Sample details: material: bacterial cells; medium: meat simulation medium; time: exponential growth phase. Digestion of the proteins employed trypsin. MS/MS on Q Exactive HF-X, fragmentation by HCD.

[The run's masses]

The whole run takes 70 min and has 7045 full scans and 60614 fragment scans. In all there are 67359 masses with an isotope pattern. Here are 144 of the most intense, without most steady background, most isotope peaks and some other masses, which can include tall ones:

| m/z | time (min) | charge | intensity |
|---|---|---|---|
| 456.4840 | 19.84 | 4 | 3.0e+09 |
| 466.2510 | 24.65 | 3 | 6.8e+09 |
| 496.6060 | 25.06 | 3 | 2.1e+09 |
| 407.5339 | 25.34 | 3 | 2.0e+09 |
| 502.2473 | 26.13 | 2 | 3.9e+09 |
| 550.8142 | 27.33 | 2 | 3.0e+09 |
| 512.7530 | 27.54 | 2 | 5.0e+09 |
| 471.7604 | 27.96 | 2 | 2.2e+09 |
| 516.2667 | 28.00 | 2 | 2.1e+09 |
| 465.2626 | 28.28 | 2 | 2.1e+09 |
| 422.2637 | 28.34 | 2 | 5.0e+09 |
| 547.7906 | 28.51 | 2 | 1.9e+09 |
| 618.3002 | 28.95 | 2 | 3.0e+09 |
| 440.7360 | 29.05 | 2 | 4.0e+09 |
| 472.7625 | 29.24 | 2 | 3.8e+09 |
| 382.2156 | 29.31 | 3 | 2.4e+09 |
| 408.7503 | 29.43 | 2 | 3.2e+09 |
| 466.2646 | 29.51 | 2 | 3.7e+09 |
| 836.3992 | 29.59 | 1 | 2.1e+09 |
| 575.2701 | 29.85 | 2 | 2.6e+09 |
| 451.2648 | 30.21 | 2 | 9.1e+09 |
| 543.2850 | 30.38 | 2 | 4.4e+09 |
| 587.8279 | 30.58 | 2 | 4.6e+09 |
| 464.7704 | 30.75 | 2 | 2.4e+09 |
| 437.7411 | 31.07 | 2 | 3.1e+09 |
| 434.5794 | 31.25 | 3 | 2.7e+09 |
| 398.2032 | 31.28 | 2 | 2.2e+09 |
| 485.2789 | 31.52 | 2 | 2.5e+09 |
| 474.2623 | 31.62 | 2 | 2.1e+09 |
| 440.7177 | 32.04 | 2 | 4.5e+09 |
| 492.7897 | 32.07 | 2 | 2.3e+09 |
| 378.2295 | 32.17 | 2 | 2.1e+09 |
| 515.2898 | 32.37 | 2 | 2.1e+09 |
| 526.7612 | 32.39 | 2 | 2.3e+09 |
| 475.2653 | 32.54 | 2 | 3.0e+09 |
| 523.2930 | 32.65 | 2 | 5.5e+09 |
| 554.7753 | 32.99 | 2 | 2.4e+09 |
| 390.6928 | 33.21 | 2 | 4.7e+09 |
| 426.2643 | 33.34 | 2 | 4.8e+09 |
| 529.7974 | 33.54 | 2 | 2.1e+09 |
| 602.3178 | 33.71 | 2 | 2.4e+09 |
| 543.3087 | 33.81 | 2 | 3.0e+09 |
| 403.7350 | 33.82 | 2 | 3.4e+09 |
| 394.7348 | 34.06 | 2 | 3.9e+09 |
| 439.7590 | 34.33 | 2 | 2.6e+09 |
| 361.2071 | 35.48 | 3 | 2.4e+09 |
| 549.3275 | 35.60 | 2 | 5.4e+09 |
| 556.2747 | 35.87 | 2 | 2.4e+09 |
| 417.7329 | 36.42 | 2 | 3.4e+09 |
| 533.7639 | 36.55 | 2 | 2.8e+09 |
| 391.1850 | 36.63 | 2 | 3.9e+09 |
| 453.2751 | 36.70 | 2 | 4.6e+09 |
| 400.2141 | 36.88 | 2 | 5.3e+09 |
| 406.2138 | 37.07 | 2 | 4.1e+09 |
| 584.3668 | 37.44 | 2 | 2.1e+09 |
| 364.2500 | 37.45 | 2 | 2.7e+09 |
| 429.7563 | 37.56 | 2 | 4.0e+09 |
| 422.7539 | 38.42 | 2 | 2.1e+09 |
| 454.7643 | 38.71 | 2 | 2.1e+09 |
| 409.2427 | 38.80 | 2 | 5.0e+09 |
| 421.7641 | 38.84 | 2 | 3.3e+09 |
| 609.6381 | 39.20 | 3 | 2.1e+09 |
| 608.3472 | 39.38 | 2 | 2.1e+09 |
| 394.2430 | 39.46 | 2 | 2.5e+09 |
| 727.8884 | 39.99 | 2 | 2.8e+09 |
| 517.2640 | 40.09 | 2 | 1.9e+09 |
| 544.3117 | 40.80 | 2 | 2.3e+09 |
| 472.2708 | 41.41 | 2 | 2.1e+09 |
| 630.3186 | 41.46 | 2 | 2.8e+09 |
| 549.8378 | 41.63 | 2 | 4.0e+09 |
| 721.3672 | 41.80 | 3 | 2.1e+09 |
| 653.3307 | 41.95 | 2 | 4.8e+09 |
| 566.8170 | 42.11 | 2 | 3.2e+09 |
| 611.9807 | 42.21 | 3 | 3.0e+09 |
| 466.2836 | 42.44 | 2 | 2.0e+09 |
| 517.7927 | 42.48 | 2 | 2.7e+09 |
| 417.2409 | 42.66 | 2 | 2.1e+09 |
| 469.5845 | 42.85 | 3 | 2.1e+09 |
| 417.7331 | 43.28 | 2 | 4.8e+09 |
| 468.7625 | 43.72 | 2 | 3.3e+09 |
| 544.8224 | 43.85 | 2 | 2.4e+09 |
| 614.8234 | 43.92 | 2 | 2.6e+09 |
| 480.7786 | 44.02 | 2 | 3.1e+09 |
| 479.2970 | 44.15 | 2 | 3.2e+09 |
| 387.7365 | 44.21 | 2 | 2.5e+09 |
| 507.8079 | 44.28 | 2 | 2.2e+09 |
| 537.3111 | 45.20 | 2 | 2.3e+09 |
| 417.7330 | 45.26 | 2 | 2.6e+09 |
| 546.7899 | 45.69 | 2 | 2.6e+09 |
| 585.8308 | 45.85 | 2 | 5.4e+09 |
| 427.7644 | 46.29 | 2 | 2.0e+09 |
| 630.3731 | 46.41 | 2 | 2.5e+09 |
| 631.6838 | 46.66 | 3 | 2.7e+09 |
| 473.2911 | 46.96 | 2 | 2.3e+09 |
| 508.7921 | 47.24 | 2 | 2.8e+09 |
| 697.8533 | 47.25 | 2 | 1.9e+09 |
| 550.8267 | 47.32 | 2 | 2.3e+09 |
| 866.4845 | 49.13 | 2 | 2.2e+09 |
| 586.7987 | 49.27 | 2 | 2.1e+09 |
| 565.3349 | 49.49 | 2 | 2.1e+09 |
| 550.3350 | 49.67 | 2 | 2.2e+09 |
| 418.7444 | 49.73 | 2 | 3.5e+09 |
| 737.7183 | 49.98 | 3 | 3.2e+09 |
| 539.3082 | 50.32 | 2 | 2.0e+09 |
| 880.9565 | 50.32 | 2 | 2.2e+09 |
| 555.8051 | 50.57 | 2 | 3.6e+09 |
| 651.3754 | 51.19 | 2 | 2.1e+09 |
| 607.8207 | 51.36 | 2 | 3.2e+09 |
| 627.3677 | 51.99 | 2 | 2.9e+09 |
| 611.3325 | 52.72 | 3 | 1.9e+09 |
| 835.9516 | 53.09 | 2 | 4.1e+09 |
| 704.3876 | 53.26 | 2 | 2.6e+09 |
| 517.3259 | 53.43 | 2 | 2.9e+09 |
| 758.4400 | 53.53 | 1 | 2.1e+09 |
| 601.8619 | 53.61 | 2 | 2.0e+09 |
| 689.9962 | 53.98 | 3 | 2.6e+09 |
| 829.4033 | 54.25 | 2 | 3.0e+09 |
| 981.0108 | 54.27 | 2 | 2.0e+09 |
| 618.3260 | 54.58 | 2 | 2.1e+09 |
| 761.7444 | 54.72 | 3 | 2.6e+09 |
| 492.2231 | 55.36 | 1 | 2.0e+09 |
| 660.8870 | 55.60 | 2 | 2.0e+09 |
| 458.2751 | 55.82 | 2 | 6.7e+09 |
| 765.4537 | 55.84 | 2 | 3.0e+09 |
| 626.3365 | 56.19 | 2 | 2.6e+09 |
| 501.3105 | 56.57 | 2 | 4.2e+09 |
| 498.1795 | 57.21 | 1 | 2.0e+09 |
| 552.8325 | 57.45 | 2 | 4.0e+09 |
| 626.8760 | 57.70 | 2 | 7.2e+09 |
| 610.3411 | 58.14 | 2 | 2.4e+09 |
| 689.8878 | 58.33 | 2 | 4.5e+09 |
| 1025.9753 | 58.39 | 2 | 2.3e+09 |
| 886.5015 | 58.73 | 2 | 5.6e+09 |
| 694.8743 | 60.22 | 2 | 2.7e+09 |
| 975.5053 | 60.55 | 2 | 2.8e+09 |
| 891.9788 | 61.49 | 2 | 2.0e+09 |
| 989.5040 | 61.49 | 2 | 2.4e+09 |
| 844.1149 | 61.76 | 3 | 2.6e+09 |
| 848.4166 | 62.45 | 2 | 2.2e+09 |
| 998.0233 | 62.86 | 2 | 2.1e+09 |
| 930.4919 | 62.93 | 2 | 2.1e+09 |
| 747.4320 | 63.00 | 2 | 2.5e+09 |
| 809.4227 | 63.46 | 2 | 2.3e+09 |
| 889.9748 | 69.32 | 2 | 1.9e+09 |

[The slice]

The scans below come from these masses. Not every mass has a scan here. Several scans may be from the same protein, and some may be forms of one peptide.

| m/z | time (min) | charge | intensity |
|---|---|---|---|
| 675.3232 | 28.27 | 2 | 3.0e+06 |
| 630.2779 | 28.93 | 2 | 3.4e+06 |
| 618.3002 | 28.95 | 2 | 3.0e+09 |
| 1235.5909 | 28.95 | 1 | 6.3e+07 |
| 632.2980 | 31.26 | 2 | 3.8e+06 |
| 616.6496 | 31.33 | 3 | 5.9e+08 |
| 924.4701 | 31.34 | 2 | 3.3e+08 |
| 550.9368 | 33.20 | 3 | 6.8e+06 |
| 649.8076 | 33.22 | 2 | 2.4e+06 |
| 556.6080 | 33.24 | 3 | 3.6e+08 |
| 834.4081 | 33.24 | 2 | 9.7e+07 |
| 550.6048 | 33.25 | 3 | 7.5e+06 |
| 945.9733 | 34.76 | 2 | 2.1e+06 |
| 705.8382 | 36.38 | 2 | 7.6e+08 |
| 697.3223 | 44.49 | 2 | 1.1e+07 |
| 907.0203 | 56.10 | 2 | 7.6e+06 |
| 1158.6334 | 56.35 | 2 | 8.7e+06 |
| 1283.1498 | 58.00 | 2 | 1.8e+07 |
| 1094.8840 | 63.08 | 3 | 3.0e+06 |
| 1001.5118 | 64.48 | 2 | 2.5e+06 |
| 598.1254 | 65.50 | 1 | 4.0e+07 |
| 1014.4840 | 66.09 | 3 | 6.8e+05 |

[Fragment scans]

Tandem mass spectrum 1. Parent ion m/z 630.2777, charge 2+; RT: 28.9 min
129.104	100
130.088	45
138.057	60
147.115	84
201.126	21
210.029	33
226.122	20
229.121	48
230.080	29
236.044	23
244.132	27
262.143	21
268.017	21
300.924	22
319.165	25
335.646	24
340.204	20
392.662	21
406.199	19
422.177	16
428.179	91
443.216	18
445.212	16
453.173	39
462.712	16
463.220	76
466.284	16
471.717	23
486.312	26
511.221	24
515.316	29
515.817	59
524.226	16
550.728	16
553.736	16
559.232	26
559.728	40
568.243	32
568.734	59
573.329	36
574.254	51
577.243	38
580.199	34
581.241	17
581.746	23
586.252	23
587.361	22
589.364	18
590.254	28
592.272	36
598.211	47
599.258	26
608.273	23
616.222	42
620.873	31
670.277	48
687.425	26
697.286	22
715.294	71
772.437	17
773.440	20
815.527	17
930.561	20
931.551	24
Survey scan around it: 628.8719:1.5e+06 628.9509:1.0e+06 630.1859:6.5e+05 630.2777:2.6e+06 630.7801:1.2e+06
Matched peaks: 147.115 y1 +K; 262.143 y2 +D; 319.165 y3 +G; 406.199 y4 +S; 463.220 y5 +G; 616.222 y6 +E[Cation:Al]; 715.294 y7 +V; 230.080 b2 +DN; 129.104 y1-H2O; 130.088 y1-NH3; 244.132 y2-H2O; 445.212 y5-H2O; 598.211 y6-H2O; 697.286 y7-H2O
Matches:
- DNTTIVEGSGDK and an aluminium ion in place of three protons (+23.958 Da), position not fixed by the fragments: fairly confident

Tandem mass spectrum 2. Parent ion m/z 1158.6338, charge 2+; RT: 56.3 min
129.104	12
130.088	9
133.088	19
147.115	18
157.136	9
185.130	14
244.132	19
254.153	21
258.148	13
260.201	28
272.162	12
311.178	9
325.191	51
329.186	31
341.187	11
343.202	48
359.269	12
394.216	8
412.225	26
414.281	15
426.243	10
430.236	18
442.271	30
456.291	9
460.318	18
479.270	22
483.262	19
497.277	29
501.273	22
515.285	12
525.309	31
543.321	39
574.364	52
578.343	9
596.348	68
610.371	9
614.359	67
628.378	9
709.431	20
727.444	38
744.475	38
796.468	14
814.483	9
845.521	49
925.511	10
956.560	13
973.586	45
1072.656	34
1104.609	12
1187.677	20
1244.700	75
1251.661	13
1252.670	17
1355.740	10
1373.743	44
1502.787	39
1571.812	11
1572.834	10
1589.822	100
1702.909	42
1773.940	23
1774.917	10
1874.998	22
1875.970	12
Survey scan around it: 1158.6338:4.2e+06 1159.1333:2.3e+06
Matched peaks: 147.115 y1 +K; 260.201 y2 +I; 359.269 y3 +V; 460.318 y4 +T; 574.364 y5 +N; 744.475 y7 +GI; 845.521 y8 +T; 973.586 y9 +Q; 1072.656 y10 +V; 1187.677 y11 +D; 1244.700 y12 +G; 1373.743 y13 +E; 1502.787 y14 +E; 1589.822 y15 +S; 1702.909 y16 +L; 1773.940 y17 +A; 1874.998 y18 +T; 185.130 b2 +AI; 272.162 b3 +S; 343.202 b4 +A; 442.271 b5 +V; 543.321 b6 +T; 614.359 b7 +A; 727.444 b8 +L; 814.483 b9 +S; 129.104 y1-H2O; 130.088 y1-NH3; 956.560 y9-NH3; 1355.740 y13-H2O; 1571.812 y15-H2O; 254.153 b3-H2O; 325.191 b4-H2O; 525.309 b6-H2O; 596.348 b7-H2O; 709.431 b8-H2O; 796.468 b9-H2O; 925.511 b10-H2O; 157.136 a2; 258.148 int. SAV; 311.178 int. VQT-H2O; 329.186 int. VQT
Matches:
- AISAVTALSEEGDVQTGINTVIK: confident

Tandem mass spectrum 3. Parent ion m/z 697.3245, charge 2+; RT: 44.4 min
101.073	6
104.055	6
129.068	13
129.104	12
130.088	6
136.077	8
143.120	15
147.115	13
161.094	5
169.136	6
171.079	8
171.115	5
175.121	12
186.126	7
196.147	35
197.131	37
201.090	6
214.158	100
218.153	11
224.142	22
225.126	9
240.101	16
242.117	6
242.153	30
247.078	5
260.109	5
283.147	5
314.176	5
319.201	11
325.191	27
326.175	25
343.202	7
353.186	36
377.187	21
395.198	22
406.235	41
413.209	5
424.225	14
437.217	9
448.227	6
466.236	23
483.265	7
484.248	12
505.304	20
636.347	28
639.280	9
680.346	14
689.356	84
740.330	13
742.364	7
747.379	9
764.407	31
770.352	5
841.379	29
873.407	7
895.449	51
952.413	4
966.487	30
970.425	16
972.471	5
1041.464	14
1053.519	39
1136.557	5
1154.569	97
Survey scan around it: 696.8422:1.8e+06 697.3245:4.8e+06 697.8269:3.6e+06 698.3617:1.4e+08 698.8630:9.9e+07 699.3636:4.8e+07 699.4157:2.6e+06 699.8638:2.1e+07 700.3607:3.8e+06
Matched peaks: 175.121 y1 +R; 437.217 y3 +FD; 639.280 y5 +SD; 740.330 y6 +T; 841.379 y7 +T; 970.425 y8 +E; 1041.464 y9 +A; 240.101 b2 +[Gln->pyro-Glu]-QQ; 353.186 b3 +I; 424.225 b4 +A; 952.413 y8-H2O; 325.191 a3; 101.073 Imm-Q
Matches:
- [Gln->pyro-Glu]-QQIAETTSDFDR: confident

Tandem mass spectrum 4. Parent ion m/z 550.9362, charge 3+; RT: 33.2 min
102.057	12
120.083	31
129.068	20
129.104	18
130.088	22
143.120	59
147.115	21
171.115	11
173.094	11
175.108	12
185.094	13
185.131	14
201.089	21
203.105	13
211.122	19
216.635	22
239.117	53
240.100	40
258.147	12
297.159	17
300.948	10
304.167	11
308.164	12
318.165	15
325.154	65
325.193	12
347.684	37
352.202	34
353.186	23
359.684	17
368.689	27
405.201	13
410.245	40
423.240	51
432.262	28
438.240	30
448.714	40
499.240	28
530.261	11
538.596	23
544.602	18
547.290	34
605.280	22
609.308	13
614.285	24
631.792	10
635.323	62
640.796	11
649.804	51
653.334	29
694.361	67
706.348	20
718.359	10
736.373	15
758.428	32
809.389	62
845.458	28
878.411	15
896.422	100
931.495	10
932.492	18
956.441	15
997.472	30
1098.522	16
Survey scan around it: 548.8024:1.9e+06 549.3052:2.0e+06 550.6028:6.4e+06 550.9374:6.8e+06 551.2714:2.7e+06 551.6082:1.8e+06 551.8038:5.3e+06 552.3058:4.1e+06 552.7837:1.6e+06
Against scan 3, this peptide measures about 257.15 Da heavier. Shared peaks include scan 3's b2 and b3. Shifted by that mass: scan 3's y3 to 694.361 (y5 here), y5 to 896.422 (y7 here), y6 to 997.472 (y8 here), y7 to 1098.522 (y9 here).
Matched peaks: 147.115 y1 +K; 432.262 y3 +RE; 216.635 y3(2+); 547.290 y4 +D; 694.361 y5 +F; 347.684 y5(2+); 809.389 y6 +D; 405.201 y6(2+); 896.422 y7 +S; 448.714 y7(2+); 997.472 y8 +T; 499.240 y8(2+); 1098.522 y9 +T; 614.285 y10(2+) +E; 649.804 y11(2+) +A; 706.348 y12(2+) +I; 240.100 b2 +[Gln->pyro-Glu]-QQ; 353.186 b3 +I; 129.104 y1-H2O; 130.088 y1-NH3; 258.147 y2-H2O; 530.261 y4-NH3; 878.411 y7-H2O; 605.280 y10-H2O(2+); 640.796 y11-H2O(2+); 325.193 a3; 173.094 int. AE-CO; 175.108 int. TT-CO; 185.094 int. TT-H2O; 185.131 int. IA; 201.089 int. AE; 203.105 int. TT; 102.057 Imm-E; 120.083 Imm-F
Matches:
- [Gln->pyro-Glu]-QQIAETTSDFDREK: fairly confident

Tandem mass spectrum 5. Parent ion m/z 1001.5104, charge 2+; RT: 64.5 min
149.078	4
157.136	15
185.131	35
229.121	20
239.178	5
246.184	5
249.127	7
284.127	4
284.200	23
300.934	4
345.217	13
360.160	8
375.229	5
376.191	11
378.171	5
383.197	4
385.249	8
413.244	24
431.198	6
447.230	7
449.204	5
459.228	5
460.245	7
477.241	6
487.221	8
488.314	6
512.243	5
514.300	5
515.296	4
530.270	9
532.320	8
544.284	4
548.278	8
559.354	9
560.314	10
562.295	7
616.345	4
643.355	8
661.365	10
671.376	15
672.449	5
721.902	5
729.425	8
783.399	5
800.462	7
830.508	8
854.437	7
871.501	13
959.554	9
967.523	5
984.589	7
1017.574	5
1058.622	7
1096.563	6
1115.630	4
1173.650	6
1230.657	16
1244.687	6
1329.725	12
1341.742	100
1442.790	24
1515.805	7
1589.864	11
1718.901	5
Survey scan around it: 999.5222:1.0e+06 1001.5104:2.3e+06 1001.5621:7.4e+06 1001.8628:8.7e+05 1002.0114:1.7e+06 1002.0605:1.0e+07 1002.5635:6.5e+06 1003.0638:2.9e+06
Matched peaks: 345.217 y3 +PTK; 460.245 y4 +D; 729.425 y7 +GIV; 800.462 y8 +A; 871.501 y9 +A; 984.589 y10 +I; 1115.630 y11 +M; 1230.657 y12 +D; 1329.725 y13 +V; 1515.805 y14 +W; 487.221 b5; 459.228 a5
Matches:
- AATNEWVDMIAAGIVDPTK: confident

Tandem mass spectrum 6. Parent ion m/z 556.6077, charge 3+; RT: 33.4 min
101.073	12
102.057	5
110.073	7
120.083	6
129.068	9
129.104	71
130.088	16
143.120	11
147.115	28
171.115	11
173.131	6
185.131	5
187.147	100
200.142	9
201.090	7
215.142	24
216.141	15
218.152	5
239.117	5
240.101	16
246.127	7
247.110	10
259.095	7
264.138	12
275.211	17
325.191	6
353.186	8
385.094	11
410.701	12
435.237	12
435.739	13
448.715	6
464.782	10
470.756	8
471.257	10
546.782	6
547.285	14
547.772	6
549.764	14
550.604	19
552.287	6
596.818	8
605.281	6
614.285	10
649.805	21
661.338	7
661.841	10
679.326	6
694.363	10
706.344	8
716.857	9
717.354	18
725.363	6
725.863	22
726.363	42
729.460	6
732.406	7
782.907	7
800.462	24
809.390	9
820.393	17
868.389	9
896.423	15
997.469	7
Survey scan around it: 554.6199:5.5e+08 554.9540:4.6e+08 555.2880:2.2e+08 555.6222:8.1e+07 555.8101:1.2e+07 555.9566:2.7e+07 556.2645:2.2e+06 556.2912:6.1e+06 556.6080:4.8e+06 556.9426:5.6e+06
Compared with scan 4, this peptide measures about 17.01 Da heavier. Recurring here: that scan's y5, y6, y7, y7(2+), y8, y10(2+), y11(2+) and y12(2+).
Matched peaks: 147.115 y1 +K; 547.285 y4 +DRE; 694.363 y5 +F; 809.390 y6 +D; 896.423 y7 +S; 448.715 y7(2+); 997.469 y8 +T; 549.764 y9(2+) +T; 614.285 y10(2+) +E; 649.805 y11(2+) +A; 706.344 y12(2+) +I; 129.104 y1-H2O; 130.088 y1-NH3; 605.281 y10-H2O(2+); 239.117 b2-H2O; 240.101 b2-NH3; 353.186 b3-NH3; 552.287 b5-H2O; 101.073 a1; 550.604 precursor-H2O(3+); 102.057 Imm-E; 120.083 Imm-F
Matches:
- QQIAETTSDFDREK: confident

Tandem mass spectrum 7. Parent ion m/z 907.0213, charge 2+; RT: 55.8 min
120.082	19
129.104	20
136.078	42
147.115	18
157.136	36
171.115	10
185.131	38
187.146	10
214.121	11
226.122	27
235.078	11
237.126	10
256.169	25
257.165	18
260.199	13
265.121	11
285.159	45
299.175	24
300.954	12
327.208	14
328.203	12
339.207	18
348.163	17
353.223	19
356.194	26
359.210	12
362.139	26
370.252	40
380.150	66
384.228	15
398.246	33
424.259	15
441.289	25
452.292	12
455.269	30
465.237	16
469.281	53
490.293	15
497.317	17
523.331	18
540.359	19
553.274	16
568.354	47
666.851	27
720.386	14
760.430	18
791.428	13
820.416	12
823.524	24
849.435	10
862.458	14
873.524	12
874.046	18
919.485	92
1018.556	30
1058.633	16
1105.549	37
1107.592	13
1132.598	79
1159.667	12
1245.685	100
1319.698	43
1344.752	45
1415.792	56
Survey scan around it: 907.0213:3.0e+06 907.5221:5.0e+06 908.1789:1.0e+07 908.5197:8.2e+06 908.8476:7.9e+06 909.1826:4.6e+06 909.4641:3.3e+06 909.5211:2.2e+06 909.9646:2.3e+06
Matched peaks: 147.115 y1 +K; 260.199 y2 +L; 490.293 y4 +TE; 720.386 y6 +TE; 791.428 y7 +A; 862.458 y8 +A; 919.485 y9 +G; 1018.556 y10 +V; 1132.598 y11 +N; 1245.685 y12 +I; 1344.752 y13 +V; 1415.792 y14 +A; 185.131 b2 +LA; 299.175 b4 +GG; 398.246 b5 +V; 469.281 b6 +A; 568.354 b7 +V; 129.104 y1-H2O; 157.136 a2; 370.252 a5; 441.289 a6; 540.359 a7; 171.115 int. VA; 214.121 int. NV; 285.159 int. AGGV; 327.208 int. VIN; 384.228 int. INVG
Matches:
- LAGGVAVINVGAATETELK: confident

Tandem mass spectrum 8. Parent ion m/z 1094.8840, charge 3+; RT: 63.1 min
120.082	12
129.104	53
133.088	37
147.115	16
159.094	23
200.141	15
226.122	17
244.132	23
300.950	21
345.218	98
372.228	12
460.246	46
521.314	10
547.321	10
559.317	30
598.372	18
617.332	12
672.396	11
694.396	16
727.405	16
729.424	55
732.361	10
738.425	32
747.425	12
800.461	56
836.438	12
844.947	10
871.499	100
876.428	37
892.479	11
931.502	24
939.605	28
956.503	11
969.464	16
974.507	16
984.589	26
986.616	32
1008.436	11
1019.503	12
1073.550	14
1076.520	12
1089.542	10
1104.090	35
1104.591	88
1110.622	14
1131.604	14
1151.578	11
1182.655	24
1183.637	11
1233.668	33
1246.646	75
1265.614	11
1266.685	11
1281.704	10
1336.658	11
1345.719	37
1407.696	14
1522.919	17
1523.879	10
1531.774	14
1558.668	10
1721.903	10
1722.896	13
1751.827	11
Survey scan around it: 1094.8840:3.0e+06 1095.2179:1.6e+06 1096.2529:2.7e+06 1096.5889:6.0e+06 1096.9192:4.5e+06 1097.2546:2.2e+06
Compared with scan 5, this peptide measures about 1280.62 Da heavier. The peaks in common include that scan's y3, y4, y7, y8, y9 and y10.
Matched peaks: 147.115 y1 +K; 345.218 y3 +PT; 460.246 y4 +D; 559.317 y5 +V; 672.396 y6 +I; 729.424 y7 +G; 800.461 y8 +A; 871.499 y9 +A; 984.589 y10 +I; 1131.604 y11 +M[Oxidation]; 1246.646 y12 +D; 1345.719 y13 +V; 1531.774 y14 +W; 598.372 b5; 727.405 b6 +E; 931.502 b8 +GF; 1151.578 b10 +GY; 1265.614 b11 +N; 1336.658 b12 +A; 1407.696 b13 +A; 1751.827 b16 +TNE; 876.428 b16(2+); 969.464 b17(2+) +W; 1076.520 b19(2+) +VD; 129.104 y1-H2O; 1182.655 y12-CH4SO; 1073.550 precursor-CH4SO(3+); 226.122 int. AAT-H2O; 244.132 int. AAT; 120.082 Imm-F; 159.094 Imm-W
Matches:
- LKEQVEGFGYNAATNEWVDM[Oxidation]IAAGIVDPTK: confident

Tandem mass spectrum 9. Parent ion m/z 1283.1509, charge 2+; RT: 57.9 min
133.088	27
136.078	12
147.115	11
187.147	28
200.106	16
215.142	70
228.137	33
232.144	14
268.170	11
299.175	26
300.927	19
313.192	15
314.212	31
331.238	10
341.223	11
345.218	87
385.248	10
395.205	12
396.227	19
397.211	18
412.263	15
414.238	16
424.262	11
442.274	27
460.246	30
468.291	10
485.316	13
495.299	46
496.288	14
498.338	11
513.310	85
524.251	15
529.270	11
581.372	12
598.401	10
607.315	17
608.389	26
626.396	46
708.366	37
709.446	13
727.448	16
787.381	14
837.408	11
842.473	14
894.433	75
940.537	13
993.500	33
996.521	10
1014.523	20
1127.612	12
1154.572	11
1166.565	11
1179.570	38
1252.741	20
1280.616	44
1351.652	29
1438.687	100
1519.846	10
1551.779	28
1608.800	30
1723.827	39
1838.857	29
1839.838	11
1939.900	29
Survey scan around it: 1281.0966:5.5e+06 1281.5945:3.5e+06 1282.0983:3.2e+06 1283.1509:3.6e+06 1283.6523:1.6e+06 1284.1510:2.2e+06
Matched peaks: none
Matches: no confident match

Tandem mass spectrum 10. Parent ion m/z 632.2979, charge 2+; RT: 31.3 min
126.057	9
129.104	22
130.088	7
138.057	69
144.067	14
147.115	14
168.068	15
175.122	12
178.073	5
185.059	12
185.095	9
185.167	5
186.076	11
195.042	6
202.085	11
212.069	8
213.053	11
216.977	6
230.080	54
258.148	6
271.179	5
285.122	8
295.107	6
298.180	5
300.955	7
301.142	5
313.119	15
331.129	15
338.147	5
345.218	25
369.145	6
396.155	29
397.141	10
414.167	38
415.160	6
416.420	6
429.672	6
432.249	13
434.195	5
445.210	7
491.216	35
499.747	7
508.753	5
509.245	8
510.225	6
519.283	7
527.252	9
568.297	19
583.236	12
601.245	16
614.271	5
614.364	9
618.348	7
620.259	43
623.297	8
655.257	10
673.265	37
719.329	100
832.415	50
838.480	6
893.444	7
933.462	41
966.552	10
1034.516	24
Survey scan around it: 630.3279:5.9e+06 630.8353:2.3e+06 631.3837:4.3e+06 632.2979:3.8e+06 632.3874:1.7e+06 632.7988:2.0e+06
Compared with scan 1, the neutral mass is about 4.04 Da heavier. Recurring here: that scan's b2 and y1. Moved by the same mass: scan 1's y6 to 620.259, y7 to 719.329.
Matched peaks: 147.115 y1 +K; 434.195 y4 +S[Formyl]GD; 491.216 y5 +G; 620.259 y6 +E; 719.329 y7 +V; 832.415 y8 +I; 933.462 y9 +T; 1034.516 y10 +T; 230.080 b2 +DN; 331.129 b3 +T; 129.104 y1-H2O; 130.088 y1-NH3; 508.753 y10-H2O(2+); 509.245 y10-NH3(2+); 212.069 b2-H2O; 213.053 b2-NH3; 313.119 b3-H2O; 414.167 b4-H2O; 527.252 b5-H2O; 202.085 a2; 623.297 precursor-H2O(2+)
Matches:
- DNTTIVEGS[Formyl]GDK: fairly confident

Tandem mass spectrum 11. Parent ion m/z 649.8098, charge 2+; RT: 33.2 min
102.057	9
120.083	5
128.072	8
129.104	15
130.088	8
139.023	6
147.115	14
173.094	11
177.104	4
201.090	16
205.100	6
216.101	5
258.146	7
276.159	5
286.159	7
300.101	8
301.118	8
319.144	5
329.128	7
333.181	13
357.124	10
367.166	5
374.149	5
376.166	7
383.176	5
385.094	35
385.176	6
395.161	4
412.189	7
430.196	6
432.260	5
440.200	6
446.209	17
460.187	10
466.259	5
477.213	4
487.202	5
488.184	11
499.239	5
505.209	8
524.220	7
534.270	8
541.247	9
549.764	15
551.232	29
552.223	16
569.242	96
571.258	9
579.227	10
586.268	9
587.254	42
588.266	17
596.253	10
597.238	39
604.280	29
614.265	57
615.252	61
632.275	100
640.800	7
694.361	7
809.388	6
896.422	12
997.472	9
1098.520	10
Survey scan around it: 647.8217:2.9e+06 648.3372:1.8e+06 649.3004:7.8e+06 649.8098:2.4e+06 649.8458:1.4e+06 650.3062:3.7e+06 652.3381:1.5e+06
Compared with scan 6, this peptide measures about 369.20 Da lighter. The two peak together, so the shorter may have broken off the longer in the ion source. The peaks in common include that scan's y1, y5, y6, y7, y8 and y9(2+).
Matched peaks: 147.115 y1 +K; 276.159 y2 +E; 432.260 y3 +R; 694.361 y5 +FD; 809.388 y6 +D; 896.422 y7 +S; 997.472 y8 +T; 499.239 y8(2+); 1098.520 y9 +T; 549.764 y9(2+); 201.090 b2 +AE; 129.104 y1-H2O; 130.088 y1-NH3; 258.146 y2-H2O; 440.200 y7-NH3(2+); 541.247 y9-NH3(2+); 385.176 b4-H2O; 173.094 a2; 640.800 precursor-H2O(2+); 102.057 Imm-E; 120.083 Imm-F
Matches:
- AETTSDFDREK: confident

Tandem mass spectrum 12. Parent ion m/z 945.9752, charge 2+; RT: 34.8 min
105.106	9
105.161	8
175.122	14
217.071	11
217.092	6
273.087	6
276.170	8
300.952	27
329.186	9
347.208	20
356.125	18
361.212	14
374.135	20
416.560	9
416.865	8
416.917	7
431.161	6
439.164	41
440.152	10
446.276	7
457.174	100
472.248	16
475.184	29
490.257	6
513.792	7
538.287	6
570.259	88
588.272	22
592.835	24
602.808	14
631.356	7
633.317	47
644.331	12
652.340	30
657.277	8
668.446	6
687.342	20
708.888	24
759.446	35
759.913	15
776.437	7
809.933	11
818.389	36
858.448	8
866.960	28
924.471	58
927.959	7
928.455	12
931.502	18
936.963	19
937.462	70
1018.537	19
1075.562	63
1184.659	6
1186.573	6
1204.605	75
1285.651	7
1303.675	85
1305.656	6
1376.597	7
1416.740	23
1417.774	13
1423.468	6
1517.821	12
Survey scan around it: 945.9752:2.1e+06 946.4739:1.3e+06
Matched peaks: 175.122 y1 +R; 276.170 y2 +T; 347.208 y3 +A; 446.276 y4 +V; 631.356 y6 +NA; 759.446 y7 +K; 931.502 y9 +GD; 1018.537 y10 +S; 1075.562 y11 +G; 538.287 y11(2+); 1204.605 y12 +E; 602.808 y12(2+); 1303.675 y13 +V; 652.340 y13(2+); 1416.740 y14 +I; 708.888 y14(2+); 1517.821 y15 +T; 809.933 y16(2+) +T; 866.960 y17(2+) +N; 273.087 b2 +[Carbamyl]-DN; 374.135 b3 +T; 475.184 b4 +T; 588.272 b5 +I; 687.342 b6 +V; 1285.651 y13-H2O; 858.448 y17-NH3(2+); 356.125 b3-H2O; 457.174 b4-H2O; 570.259 b5-H2O; 936.963 precursor-H2O(2+); 937.462 precursor-NH3(2+)
Matches:
- [Carbamyl]-DNTTIVEGSGDKNAVATR: fairly confident

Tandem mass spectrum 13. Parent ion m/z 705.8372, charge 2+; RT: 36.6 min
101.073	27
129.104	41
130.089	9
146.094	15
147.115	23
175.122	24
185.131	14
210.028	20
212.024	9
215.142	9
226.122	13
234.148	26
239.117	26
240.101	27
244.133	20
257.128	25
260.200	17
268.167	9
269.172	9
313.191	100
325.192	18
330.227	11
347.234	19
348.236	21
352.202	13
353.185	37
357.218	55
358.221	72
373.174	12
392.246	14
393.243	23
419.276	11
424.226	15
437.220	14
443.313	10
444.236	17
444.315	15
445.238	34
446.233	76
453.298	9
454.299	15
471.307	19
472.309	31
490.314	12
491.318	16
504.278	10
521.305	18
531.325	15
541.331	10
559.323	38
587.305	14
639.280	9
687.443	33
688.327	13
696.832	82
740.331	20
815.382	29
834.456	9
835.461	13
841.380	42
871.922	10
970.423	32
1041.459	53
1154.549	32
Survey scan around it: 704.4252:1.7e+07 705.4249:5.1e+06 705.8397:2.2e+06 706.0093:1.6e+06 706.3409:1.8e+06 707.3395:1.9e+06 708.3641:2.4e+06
Against scan 3, the neutral mass is about 17.03 Da heavier. The peaks in common include that scan's y1, y3, y5, y6, y7, y8 and y9. Moved by the same mass: that scan's b2 to 257.128.
Matched peaks: 175.122 y1 +R; 437.220 y3 +FD; 639.280 y5 +SD; 740.331 y6 +T; 841.380 y7 +T; 970.423 y8 +E; 1041.459 y9 +A; 1154.549 y10 +I; 257.128 b2 +QQ; 239.117 b2-H2O; 240.101 b2-NH3; 352.202 b3-H2O; 353.185 b3-NH3; 424.226 b4-NH3; 101.073 a1; 696.832 precursor-H2O(2+); 313.191 int. QIA
Matches:
- QQIAETTSDFDR: confident

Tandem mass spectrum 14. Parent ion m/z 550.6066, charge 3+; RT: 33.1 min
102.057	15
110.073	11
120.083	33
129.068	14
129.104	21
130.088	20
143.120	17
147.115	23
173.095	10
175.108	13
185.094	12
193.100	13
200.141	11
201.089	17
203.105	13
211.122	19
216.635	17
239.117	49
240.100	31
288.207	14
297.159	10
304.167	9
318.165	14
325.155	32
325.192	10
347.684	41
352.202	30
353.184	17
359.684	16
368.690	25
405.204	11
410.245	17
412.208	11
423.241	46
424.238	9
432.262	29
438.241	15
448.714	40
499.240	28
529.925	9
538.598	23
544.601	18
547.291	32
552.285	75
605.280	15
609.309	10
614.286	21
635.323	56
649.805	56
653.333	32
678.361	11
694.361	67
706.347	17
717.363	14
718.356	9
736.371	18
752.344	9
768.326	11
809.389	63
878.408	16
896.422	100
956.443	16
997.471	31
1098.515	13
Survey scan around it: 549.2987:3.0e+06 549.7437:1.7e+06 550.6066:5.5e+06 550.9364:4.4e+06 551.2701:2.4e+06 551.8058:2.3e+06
Matched peaks: none
Matches: no reliable match

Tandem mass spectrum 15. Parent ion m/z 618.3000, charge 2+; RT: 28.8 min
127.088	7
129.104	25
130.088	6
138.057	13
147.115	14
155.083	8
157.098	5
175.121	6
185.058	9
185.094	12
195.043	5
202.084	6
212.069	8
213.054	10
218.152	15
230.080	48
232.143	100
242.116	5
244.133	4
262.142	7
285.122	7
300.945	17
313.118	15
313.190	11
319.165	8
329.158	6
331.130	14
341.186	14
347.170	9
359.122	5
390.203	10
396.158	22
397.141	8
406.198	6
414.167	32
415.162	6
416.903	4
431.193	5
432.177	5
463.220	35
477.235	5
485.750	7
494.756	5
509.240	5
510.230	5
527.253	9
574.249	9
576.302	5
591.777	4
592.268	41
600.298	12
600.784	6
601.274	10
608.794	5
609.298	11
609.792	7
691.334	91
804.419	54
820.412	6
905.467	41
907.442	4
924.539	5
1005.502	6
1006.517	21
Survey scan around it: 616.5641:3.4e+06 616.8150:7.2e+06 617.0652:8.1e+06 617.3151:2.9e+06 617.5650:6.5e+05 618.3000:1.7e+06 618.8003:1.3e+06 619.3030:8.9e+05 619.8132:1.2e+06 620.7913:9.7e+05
Compared with scan 1, the neutral mass is about 23.96 Da lighter. The peaks in common include that scan's b2, y1, y2, y3, y4 and y5. Shifted by that mass: that scan's y6 to 592.268, y7 to 691.334.
Matched peaks: 147.115 y1 +K; 262.142 y2 +D; 319.165 y3 +G; 406.198 y4 +S; 463.220 y5 +G; 592.268 y6 +E; 691.334 y7 +V; 804.419 y8 +I; 905.467 y9 +T; 1006.517 y10 +T; 230.080 b2 +DN; 331.130 b3 +T; 432.177 b4 +T; 129.104 y1-H2O; 130.088 y1-NH3; 244.133 y2-H2O; 574.249 y6-H2O; 494.756 y10-H2O(2+); 212.069 b2-H2O; 213.054 b2-NH3; 313.118 b3-H2O; 414.167 b4-H2O; 527.253 b5-H2O; 202.084 a2; 609.298 precursor-H2O(2+)
Matches:
- DNTTIVEGSGDK: confident

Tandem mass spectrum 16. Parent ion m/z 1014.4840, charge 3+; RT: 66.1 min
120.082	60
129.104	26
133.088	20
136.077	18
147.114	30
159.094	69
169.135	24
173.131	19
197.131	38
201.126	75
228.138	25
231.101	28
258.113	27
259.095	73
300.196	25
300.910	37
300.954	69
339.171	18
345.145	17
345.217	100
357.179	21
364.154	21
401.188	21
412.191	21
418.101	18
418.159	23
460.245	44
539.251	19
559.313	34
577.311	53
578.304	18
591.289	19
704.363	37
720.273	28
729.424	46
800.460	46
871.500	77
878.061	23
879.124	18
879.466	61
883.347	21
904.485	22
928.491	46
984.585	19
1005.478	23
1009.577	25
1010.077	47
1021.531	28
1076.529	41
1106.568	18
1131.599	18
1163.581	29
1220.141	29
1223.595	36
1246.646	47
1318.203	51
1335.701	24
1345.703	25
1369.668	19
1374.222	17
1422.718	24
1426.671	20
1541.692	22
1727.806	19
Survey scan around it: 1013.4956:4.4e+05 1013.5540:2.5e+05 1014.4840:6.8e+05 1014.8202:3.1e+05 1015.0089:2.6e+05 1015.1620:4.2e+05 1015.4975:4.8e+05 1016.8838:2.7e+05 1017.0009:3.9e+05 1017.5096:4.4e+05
Relative to scan 8, the neutral mass is about 241.20 Da lighter. Recurring here: scan 8's y4, y5, y7, y8, y9, y10, y12 and y13. Moved by the same mass: that scan's b5 to 357.179 (b3 here).
Matched peaks: 147.114 y1 +K; 345.217 y3 +PT; 460.245 y4 +D; 559.313 y5 +V; 729.424 y7 +GI; 800.460 y8 +A; 871.500 y9 +A; 984.585 y10 +I; 1246.646 y12 +DM[Oxidation]; 1345.703 y13 +V; 258.113 b2 +EQ; 357.179 b3 +V; 129.104 y1-H2O; 339.171 b3-H2O; 345.145 int. TNE; 401.188 int. WVD; 120.082 Imm-F; 136.077 Imm-Y; 159.094 Imm-W
Matches:
- EQVEGFGYNAATNEWVDM[Oxidation]IAAGIVDPTK: fairly confident

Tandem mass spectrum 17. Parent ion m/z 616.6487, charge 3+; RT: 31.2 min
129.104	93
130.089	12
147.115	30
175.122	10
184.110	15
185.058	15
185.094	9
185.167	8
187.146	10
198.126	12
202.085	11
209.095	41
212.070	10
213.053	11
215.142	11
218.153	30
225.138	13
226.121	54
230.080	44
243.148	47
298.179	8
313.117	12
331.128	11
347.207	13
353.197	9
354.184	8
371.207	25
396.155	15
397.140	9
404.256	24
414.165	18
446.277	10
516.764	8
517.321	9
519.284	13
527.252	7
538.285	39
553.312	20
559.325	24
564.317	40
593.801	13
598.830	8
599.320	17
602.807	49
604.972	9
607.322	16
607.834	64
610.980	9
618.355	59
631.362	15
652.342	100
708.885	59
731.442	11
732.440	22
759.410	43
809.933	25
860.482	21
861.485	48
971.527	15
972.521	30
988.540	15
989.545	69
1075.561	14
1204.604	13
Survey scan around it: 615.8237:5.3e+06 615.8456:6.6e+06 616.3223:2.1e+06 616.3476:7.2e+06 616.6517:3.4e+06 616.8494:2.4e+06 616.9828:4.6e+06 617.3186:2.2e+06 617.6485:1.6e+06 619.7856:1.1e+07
Relative to scan 12, the neutral mass is about 43.01 Da lighter. Recurring here: that scan's y6, y11, y11(2+), y12, y12(2+), y13(2+), y14(2+) and y16(2+). Shifted by that mass: that scan's b2 to 230.080, b3 to 331.128.
Matched peaks: 175.122 y1 +R; 347.207 y3 +AT; 446.277 y4 +V; 517.321 y5 +A; 631.362 y6 +N; 1075.561 y11; 538.285 y11(2+); 1204.604 y12 +E; 602.807 y12(2+); 652.342 y13(2+) +V; 708.885 y14(2+) +I; 759.410 y15(2+) +T; 809.933 y16(2+) +T; 230.080 b2 +DN; 331.128 b3 +T; 593.801 y12-H2O(2+); 212.070 b2-H2O; 213.053 b2-NH3; 313.117 b3-H2O; 414.165 b4-H2O; 527.252 b5-H2O; 202.085 a2
Matches:
- DNTTIVEGSGDKNAVATR: confident

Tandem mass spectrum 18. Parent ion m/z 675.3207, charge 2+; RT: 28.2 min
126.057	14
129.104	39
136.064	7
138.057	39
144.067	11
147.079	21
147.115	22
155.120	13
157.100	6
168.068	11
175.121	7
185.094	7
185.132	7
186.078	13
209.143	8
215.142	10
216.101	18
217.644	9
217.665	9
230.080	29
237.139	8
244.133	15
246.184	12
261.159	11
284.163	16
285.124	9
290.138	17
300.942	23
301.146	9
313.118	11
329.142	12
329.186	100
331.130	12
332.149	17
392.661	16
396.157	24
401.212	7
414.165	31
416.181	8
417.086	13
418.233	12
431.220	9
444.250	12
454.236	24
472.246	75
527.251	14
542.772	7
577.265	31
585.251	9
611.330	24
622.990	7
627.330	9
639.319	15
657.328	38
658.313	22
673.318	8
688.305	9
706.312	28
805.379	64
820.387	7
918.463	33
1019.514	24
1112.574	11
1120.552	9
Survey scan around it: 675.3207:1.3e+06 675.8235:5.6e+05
Compared with scan 15, this peptide measures about 114.04 Da heavier. The peaks in common include scan 15's b2 and b3. Moved by the same mass: that scan's y1 to 261.159 (y2 here), y5 to 577.265 (y6 here), y6 to 706.312 (y7 here), y7 to 805.379 (y8 here), y8 to 918.463 (y9 here).
Matched peaks: 261.159 y2 +KN; 577.265 y6; 706.312 y7 +E; 805.379 y8 +V; 918.463 y9 +I; 1019.514 y10 +T; 230.080 b2 +DN; 331.130 b3 +T; 244.133 y2-NH3; 416.181 y4-NH3; 688.305 y7-H2O; 313.118 b3-H2O; 414.165 b4-H2O; 527.251 b5-H2O
Matches:
- DNTTIVEGSGDKN: confident

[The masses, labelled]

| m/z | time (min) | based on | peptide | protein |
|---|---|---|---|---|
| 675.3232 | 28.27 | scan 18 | DNTTIVEGSGDKN | groL |
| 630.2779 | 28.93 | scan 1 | DNTTIVEGSGDK with an aluminium ion in place of three protons (+23.958 Da) (unlocalised) | groL |
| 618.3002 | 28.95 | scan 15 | DNTTIVEGSGDK | groL |
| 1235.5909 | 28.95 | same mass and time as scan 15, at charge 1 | DNTTIVEGSGDK | groL |
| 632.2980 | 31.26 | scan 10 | DNTTIVEGS[Formyl]GDK | groL |
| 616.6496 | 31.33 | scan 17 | DNTTIVEGSGDKNAVATR | groL |
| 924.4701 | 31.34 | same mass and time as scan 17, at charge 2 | DNTTIVEGSGDKNAVATR | groL |
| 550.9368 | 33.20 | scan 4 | [Gln->pyro-Glu]-QQIAETTSDFDREK | groL |
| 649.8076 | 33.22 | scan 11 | AETTSDFDREK | groL |
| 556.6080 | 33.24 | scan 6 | QQIAETTSDFDREK | groL |
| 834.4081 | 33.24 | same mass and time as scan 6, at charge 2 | QQIAETTSDFDREK | groL |
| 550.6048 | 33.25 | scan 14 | unknown | - |
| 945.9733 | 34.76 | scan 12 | [Carbamyl]-DNTTIVEGSGDKNAVATR | groL |
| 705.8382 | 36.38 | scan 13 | QQIAETTSDFDR | groL |
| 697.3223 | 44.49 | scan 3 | [Gln->pyro-Glu]-QQIAETTSDFDR | groL |
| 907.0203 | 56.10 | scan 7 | LAGGVAVINVGAATETELK | groL |
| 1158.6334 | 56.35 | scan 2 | AISAVTALSEEGDVQTGINTVIK | groL |
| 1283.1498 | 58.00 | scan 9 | unknown | - |
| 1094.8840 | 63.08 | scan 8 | LKEQVEGFGYNAATNEWVDM[Oxidation]IAAGIVDPTK | groL |
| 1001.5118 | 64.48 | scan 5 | AATNEWVDMIAAGIVDPTK | groL |
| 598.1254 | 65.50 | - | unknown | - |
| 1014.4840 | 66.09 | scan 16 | EQVEGFGYNAATNEWVDM[Oxidation]IAAGIVDPTK | groL |

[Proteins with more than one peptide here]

- Scans 1, 2, 3, 4, 5, 6, 7, 8, 10, 11, 12, 13, 15, 16, 17 and 18: 11 peptides of Chaperonin GroEL (groL, A0A9Q3SX51). These scans cover residues 326-343, 349-362, 370-388, 420-442 and 466-495 of its 539 residues.